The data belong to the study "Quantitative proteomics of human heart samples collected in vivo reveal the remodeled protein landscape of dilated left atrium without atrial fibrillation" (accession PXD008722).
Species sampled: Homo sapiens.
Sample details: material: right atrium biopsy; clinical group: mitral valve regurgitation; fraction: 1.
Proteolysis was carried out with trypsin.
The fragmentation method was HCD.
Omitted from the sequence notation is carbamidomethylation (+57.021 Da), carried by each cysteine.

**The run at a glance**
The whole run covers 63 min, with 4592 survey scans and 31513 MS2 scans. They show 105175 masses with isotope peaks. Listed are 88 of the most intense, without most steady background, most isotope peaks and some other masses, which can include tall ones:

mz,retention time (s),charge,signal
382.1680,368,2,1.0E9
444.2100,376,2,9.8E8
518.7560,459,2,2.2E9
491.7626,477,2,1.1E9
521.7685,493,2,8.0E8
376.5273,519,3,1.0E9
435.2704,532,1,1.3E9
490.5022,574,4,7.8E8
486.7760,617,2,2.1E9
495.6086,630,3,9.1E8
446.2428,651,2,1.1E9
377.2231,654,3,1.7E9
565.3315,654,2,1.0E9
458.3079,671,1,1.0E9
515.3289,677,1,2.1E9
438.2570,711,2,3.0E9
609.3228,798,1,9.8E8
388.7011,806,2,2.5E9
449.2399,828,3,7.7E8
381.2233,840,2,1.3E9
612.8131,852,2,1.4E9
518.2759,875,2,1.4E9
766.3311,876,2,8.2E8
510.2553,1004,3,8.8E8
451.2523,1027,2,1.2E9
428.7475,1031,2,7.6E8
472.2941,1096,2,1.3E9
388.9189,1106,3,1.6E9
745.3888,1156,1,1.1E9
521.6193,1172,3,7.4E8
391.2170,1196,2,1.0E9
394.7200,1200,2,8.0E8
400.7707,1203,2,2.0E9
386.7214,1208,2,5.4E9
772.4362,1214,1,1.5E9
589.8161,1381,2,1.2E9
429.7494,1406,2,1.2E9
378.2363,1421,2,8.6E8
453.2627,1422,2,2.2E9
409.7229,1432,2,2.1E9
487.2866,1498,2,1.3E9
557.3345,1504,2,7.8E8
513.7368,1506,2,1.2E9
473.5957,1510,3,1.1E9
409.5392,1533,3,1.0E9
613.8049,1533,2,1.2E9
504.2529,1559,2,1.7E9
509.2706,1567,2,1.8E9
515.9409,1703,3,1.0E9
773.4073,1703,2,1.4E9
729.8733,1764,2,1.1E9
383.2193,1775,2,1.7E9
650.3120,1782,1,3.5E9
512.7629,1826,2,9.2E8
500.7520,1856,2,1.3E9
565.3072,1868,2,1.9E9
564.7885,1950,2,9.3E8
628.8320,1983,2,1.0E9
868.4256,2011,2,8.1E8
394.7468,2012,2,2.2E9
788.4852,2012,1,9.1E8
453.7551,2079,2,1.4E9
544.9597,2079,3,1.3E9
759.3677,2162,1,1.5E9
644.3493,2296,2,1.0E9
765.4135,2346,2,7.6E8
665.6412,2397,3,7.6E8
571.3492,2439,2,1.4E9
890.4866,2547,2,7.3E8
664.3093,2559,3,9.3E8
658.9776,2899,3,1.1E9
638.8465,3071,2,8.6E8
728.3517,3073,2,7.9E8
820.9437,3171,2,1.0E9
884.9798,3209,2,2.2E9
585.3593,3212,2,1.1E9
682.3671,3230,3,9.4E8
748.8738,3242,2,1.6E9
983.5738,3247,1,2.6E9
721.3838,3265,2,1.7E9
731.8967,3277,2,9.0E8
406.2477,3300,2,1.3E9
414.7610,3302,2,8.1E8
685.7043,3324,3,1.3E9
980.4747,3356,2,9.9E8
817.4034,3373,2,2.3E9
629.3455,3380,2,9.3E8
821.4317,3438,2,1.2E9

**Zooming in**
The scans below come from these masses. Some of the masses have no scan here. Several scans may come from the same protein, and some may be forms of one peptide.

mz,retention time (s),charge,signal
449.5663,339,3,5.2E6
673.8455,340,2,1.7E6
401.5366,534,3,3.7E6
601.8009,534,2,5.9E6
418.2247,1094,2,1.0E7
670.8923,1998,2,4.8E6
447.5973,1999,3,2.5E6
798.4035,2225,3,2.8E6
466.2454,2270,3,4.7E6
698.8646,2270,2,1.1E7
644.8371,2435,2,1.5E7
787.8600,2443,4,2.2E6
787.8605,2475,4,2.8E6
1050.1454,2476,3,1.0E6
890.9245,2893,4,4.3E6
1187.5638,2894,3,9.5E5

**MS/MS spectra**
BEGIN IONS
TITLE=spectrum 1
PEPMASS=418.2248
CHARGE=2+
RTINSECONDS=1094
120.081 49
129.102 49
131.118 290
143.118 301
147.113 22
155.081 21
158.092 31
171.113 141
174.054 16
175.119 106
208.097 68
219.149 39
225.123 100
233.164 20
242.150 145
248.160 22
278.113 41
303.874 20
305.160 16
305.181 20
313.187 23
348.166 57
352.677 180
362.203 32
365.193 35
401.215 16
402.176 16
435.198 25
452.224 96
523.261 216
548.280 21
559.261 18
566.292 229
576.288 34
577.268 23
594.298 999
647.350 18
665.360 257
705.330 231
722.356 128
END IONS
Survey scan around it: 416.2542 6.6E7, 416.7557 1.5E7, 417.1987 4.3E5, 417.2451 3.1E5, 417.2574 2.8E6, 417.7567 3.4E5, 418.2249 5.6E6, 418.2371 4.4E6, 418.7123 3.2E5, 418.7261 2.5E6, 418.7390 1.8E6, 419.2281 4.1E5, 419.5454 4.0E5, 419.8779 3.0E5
First choice: LQAASW(kyn)R, probability 0.90
From: Starch-binding domain-containing protein 1 (STBD1, O95210)
Identified fragments:
y1-NH3 158.092
y1 175.119
b2-NH3 225.123
b2 242.150
SW(kyn) internal 278.113
b3 313.187
y2-NH3 348.166
y6-H2O^2 352.677
y2 365.193
y3-NH3 435.198
y3 452.224
y4 523.261
y5-H2O 576.288
y5-NH3 577.268
y5 594.298
y6-NH3 705.330
y6 722.356

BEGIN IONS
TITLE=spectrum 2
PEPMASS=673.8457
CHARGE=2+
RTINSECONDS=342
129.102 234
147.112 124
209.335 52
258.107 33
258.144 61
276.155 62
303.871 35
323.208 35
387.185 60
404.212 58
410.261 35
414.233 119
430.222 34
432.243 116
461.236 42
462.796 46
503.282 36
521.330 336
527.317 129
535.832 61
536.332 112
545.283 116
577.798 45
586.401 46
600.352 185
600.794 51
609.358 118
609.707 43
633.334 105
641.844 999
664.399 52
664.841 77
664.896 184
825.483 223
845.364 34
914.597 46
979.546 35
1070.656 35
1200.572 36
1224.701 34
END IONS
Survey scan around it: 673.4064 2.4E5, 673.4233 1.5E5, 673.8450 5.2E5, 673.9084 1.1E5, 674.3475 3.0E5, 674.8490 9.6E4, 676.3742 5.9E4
First choice: KRM(ox)GPGATAGGAEK, probability 0.90
From: Ras-related protein Rab-1A (RAB1A, P62820)
Identified fragments:
y1-H2O 129.102
y1 147.112
y2-H2O 258.144
y2 276.155
y4-NH3 387.185
y4 404.212
b3-H2O 414.233
b3 432.243
y5 461.236
b13^2 600.794
precursor-CH4SO^2 641.844
precursor-H2O^2 664.841
b13 1200.572

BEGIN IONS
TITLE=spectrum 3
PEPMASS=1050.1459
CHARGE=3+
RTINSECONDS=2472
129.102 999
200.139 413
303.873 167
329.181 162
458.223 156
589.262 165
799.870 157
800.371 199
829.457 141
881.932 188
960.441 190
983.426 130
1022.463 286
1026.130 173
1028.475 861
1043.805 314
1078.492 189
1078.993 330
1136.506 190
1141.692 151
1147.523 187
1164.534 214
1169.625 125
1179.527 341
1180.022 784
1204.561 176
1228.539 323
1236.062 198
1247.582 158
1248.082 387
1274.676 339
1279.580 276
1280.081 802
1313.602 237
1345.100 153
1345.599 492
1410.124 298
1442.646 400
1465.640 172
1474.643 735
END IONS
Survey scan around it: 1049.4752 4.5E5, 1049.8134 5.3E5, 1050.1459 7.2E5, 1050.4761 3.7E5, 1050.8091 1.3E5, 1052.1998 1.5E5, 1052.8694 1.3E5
First choice: AKEEMSLSDLNSQDRVDHEEWEM(ox)VPR picked at isotope +2, probability 0.70; or AKEEMSLSDLNSQDRVDHEEW(ox)EMVPR picked at isotope +2, probability 0.15; or something unlisted, probability 0.15
The peaks do not settle the modification site.
From: Starch-binding domain-containing protein 1 (STBD1, O95210)
Identified fragments (first sequence):
b2 200.139
b3 329.181
b4 458.223
b5 589.262
y12^2 799.870
y12^2 13C 800.371
b18^2 1028.475
precursor-NH3^3 1043.805
y17^2 1078.492
y17^2 13C 1078.993
y19-CH4SO^2 1147.523
y9-CH4SO 1164.534
y19^2 1179.527
y19^2 13C 1180.022
y9 1228.539
y20^2 1236.062
y21-CH4SO^2 1247.582
y21-CH4SO^2 13C 1248.082
y21^2 1279.580
y21^2 13C 1280.081
y22^2 1345.100
y22^2 13C 1345.599
y11 1442.646
y24-NH3^2 1465.640

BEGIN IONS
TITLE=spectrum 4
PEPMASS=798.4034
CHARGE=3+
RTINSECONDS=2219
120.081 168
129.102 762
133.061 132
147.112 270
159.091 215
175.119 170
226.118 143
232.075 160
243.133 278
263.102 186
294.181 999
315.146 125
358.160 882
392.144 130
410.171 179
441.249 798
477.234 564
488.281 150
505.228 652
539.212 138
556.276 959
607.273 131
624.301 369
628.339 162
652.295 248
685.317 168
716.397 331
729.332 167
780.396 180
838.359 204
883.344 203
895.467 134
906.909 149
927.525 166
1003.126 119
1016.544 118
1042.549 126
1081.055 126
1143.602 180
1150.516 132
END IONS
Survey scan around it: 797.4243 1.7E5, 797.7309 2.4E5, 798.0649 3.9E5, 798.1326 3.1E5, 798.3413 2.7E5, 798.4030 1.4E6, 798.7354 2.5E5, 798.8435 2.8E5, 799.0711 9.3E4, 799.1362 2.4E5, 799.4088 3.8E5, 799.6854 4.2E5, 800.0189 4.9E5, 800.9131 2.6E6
First choice: ACEGGKFATVEVTDKPVDEALR picked at isotope +1, probability 0.90
From: Heme-binding protein 1 (HEBP1, Q9NRV9)
Identified fragments:
immonium F 120.081
y1 175.119
b2 232.075
y4 488.281
y16^2 895.467
y8 927.525
y19^2 1016.544
y9 1042.549
y20^2 1081.055
y10 1143.602
b11 1150.516

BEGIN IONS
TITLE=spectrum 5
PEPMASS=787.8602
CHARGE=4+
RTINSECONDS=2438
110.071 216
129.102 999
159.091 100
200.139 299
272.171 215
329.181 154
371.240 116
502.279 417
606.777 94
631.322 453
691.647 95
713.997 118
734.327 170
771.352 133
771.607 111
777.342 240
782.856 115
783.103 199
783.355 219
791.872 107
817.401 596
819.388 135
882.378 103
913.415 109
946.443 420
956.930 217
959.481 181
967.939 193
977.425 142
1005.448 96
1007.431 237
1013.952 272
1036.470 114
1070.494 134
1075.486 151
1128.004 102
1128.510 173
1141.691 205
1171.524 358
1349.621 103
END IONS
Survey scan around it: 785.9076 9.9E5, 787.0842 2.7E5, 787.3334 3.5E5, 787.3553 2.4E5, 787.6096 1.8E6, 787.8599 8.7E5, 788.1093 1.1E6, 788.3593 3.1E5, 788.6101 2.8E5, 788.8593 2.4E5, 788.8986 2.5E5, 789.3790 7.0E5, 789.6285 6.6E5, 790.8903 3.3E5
First choice: AKEEM(ox)SLSDLNSQDRVDHEEWEMVPR picked at isotope +2, probability 0.99
From: Starch-binding domain-containing protein 1 (STBD1, O95210)
Identified fragments:
immonium H 110.071
immonium W 159.091
b2 200.139
y2 272.171
b3 329.181
y3 371.240
y4 502.279
y9^2 606.777
y5 631.322
y17^3 713.997
b19^3 734.327
precursor-CH4SO^4 771.352
precursor-CH4SO^4 13C 771.607
b20^3 777.342
precursor-NH3^4 783.103
y12-NH3^2 783.355
y12^2 791.872
y6 817.401
b22^3 882.378
y14^2 913.415
y7 946.443
y15^2 956.930
b17^2 967.939
y16-NH3^2 1005.448
b9 1007.431
y16^2 1013.952
b18^2 1036.470
y17^2 1070.494
y8 1075.486
y18^2 1128.004
y18^2 13C 1128.510
y19^2 1171.524

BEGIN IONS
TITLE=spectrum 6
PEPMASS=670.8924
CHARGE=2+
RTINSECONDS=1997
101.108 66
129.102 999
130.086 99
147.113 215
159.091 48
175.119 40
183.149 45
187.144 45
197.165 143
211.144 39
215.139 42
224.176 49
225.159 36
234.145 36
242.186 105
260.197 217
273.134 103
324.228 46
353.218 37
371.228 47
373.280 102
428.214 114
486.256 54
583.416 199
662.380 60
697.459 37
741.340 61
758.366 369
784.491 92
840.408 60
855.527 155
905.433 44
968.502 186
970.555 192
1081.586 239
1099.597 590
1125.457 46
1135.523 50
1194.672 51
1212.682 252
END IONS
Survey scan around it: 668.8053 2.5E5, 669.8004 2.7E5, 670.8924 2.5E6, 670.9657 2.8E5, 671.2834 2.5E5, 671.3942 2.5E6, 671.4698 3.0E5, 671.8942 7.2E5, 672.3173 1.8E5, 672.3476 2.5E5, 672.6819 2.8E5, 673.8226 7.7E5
First choice: KIEDASNPLLLK, probability 0.99
From: MAP kinase-activated protein kinase 2 (MAPKAPK2, P49137)
Identified fragments:
a1 101.108
y1-H2O 129.102
y1-NH3 130.086
y1 147.113
PL-CO internal 183.149
PL internal 211.144
b2-H2O 224.176
b2-NH3 225.159
b2 242.186
y2 260.197
PLL internal 324.228
b3-H2O 353.218
b3 371.228
y3 373.280
b8^2 428.214
b4 486.256
y5 583.416
precursor-NH3^2 662.380
y6 697.459
b7-NH3 741.340
b7 758.366
y7 784.491
y8 855.527
b9 968.502
y9 970.555
b10 1081.586
y10 1099.597
b11 1194.672
y11 1212.682

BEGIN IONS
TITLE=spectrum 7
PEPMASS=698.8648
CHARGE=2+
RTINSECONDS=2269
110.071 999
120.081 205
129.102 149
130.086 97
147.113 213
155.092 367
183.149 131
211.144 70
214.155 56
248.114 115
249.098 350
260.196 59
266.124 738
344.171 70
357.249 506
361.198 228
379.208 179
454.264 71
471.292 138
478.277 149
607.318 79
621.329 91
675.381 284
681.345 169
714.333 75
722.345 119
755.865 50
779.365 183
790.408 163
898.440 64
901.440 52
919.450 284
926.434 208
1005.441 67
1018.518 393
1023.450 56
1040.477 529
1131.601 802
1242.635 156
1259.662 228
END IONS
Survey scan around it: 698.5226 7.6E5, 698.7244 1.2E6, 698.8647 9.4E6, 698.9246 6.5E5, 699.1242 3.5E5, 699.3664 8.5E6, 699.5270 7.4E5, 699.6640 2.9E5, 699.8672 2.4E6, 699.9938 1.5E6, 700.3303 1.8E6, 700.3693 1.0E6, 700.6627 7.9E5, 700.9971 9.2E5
First choice: HQLVEDGFNPLK, probability 0.99
From: Long-chain fatty acid transport protein 6 (SLC27A6, Q9Y2P4)
Identified fragments:
immonium H 110.071
immonium F 120.081
y1-H2O 129.102
y1-NH3 130.086
y1 147.113
PL-CO internal 183.149
PL internal 211.144
b2-H2O 248.114
b2-NH3 249.098
y2 260.196
b2 266.124
y3 357.249
b3-H2O 361.198
b3 379.208
y4-NH3 454.264
y4 471.292
b4 478.277
b5 607.318
y11-H2O^2 621.329
y6 675.381
b6 722.345
b7 779.365
y7 790.408
a8 898.440
y8-H2O 901.440
y8 919.450
b8 926.434
y9 1018.518
b9-NH3 1023.450
b9 1040.477
y10 1131.601
y11-NH3 1242.635
y11 1259.662

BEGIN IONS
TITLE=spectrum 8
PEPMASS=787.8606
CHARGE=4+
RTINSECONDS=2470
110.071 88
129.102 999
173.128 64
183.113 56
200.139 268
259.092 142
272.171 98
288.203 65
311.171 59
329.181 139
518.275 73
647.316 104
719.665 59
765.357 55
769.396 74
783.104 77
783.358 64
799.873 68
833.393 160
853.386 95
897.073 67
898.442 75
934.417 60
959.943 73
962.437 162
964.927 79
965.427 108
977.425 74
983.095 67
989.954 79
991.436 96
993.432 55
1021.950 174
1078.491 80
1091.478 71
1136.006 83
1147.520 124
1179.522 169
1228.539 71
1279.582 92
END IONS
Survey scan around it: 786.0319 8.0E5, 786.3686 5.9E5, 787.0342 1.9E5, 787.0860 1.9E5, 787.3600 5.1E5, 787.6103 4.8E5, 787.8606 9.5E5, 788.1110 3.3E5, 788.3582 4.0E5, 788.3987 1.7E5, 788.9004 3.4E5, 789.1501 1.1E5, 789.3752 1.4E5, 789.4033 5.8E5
First choice: AKEEMSLSDLNSQDRVDHEEWEM(ox)VPR picked at isotope +2, probability 0.98
From: Starch-binding domain-containing protein 1 (STBD1, O95210)
Identified fragments:
immonium H 110.071
b2-NH3 183.113
b2 200.139
EE internal 259.092
y2 272.171
b3-H2O 311.171
b3 329.181
y4 518.275
y5 647.316
y6-CH4SO 769.396
precursor-NH3^4 783.104
precursor-NH3^4 13C 783.358
y12^2 799.873
y6 833.393
y21^3 853.386
y22^3 897.073
y7-CH4SO 898.442
b17^2 959.943
y7 962.437
y15^2 964.927
y15^2 13C 965.427
y24^3 983.095
y16-CH4SO^2 989.954
b9 991.436
y16^2 1021.950
y17^2 1078.491
y8 1091.478
y18^2 1136.006
y19-CH4SO^2 1147.520
y19^2 1179.522
y9 1228.539
y21^2 1279.582

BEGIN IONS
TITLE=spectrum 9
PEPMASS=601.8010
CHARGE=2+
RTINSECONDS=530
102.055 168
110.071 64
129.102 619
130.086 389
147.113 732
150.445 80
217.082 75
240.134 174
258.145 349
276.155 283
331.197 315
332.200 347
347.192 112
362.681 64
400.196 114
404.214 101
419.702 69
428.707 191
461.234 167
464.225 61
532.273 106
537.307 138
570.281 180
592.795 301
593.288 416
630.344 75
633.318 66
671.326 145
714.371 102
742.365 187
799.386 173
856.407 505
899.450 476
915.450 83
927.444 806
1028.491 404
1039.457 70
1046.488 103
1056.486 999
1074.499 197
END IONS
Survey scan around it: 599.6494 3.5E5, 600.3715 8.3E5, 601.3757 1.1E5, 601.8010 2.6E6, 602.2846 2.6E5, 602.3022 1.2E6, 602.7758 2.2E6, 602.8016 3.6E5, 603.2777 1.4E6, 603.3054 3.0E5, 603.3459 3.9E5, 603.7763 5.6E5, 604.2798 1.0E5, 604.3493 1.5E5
Relative to scan 2, this peptide measures about 144.09 Da lighter. The peaks in common include scan 2's y1, y2, y4 and y5. Shifted by that mass: scan 2's b13 to 1056.486 (b12 here).
First choice: RMGPGATAGGAEK, probability 0.99
From: Ras-related protein Rab-1A (RAB1A, P62820)
Identified fragments:
immonium E 102.055
y1-H2O 129.102
y1-NH3 130.086
y1 147.113
y2-H2O 258.145
y2 276.155
y3 347.192
b8-H2O^2 362.681
b9^2 400.196
y4 404.214
b10-H2O^2 419.702
b10^2 428.707
y5 461.234
b11^2 464.225
y6 532.273
b6 570.281
precursor-H2O^2 592.795
precursor-NH3^2 593.288
y7 633.318
b7 671.326
a8 714.371
b8 742.365
b9 799.386
b10 856.407
a11 899.450
y11 915.450
b11 927.444
a12 1028.491
b12-NH3 1039.457
y12 1046.488
b12 1056.486

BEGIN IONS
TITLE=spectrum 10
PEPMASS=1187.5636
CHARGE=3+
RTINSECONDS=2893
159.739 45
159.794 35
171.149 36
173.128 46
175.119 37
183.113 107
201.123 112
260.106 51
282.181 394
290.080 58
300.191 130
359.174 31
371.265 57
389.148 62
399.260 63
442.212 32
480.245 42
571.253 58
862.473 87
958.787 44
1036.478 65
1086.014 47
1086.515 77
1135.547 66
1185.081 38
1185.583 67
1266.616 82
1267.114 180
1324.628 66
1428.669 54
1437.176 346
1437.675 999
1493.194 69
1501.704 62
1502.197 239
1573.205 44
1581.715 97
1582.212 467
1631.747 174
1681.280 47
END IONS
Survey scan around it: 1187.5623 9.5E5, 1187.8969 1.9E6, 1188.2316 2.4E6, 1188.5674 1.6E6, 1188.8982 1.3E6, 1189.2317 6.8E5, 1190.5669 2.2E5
First choice: VTVVCEPEDYVVVSTEMQSSESKDTSLETRR, probability 0.90
From: Bifunctional purine biosynthesis protein ATIC (ATIC, P31939)
Identified fragments:
a2 173.128
y1 175.119
b2-H2O 183.113
b2 201.123
VC internal 260.106
b3-H2O 282.181
CE internal 290.080
b3 300.191
VVC internal 359.174
a4 371.265
VCE internal 389.148
b4 399.260
y8-H2O^2 480.245
y7 862.473
y18^2 1036.478
y19^2 1086.014
y19^2 13C 1086.515
y20^2 1135.547
y21^2 1185.081
y21^2 13C 1185.583
y22^2 1266.616
y22^2 13C 1267.114
y25-NH3^2 1428.669
y25^2 1437.176
y25^2 13C 1437.675
y26-NH3^2 1493.194
y26^2 1501.704
y27-NH3^2 1573.205
y27^2 1581.715

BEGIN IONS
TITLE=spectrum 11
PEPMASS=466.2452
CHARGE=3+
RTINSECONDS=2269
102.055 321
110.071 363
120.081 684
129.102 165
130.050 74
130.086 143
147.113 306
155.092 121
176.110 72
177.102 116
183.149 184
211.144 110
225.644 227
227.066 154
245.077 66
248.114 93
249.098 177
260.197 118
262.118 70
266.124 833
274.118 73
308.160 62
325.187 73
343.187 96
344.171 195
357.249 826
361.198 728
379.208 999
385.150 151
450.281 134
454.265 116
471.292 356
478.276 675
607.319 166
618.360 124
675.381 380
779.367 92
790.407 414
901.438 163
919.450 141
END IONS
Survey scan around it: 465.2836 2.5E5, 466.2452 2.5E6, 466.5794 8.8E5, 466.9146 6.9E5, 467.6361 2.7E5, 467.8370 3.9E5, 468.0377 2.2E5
Same neutral mass as scan 7, in a different charge state and at about the same time. Shared peaks include scan 7's b7, y1, y2, y3, y4, y6, y7 and y8.
First choice: HQLVEDGFNPLK, probability 0.99
From: Long-chain fatty acid transport protein 6 (SLC27A6, Q9Y2P4)
Identified fragments:
immonium E 102.055
immonium H 110.071
immonium F 120.081
y1-H2O 129.102
y1-NH3 130.086
y1 147.113
PL-CO internal 183.149
PL internal 211.144
ED-H2O internal 227.066
ED internal 245.077
b2-H2O 248.114
b2-NH3 249.098
y2 260.197
FN internal 262.118
b2 266.124
NPL internal 325.187
y3 357.249
b3-H2O 361.198
b3 379.208
a4 450.281
y4-NH3 454.265
y4 471.292
b4 478.276
b5 607.319
y5 618.360
y6 675.381
b7 779.367
y7 790.407
y8-H2O 901.438
y8 919.450

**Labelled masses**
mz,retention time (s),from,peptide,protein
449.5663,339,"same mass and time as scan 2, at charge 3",KRM(ox)GPGATAGGAEK,RAB1A
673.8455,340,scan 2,KRM(ox)GPGATAGGAEK,RAB1A
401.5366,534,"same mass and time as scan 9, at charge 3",RMGPGATAGGAEK,RAB1A
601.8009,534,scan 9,RMGPGATAGGAEK,RAB1A
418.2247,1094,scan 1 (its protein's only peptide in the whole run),LQAASW(kyn)R,STBD1 (rests on one peptide)
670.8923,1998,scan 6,KIEDASNPLLLK,MAPKAPK2
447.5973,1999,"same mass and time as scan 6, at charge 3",KIEDASNPLLLK,MAPKAPK2
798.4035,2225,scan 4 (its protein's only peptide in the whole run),ACEGGKFATVEVTDKPVDEALR picked at isotope +1,HEBP1 (rests on one peptide)
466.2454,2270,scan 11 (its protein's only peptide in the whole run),HQLVEDGFNPLK,SLC27A6 (rests on one peptide)
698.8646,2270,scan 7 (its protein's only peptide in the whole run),HQLVEDGFNPLK,SLC27A6 (rests on one peptide)
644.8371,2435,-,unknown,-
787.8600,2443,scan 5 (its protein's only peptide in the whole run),AKEEM(ox)SLSDLNSQDRVDHEEWEMVPR picked at isotope +2,STBD1 (rests on one peptide)
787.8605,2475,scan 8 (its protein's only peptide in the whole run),AKEEMSLSDLNSQDRVDHEEWEM(ox)VPR picked at isotope +2,STBD1 (rests on one peptide)
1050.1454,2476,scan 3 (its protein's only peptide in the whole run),AKEEMSLSDLNSQDRVDHEEWEM(ox)VPR picked at isotope +2 (site uncertain),STBD1 (rests on one peptide)
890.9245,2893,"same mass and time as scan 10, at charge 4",VTVVCEPEDYVVVSTEMQSSESKDTSLETRR,ATIC
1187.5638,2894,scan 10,VTVVCEPEDYVVVSTEMQSSESKDTSLETRR,ATIC

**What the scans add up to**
- Scans 1, 3, 5 and 8: 2 peptides of Starch-binding domain-containing protein 1 (STBD1, O95210). These scans cover residues 93-99 and 183-208 of its 358 residues.
- Scans 2 and 9: 2 peptides of Ras-related protein Rab-1A (RAB1A, P62820). These scans cover residues 174-187 of its 205 residues.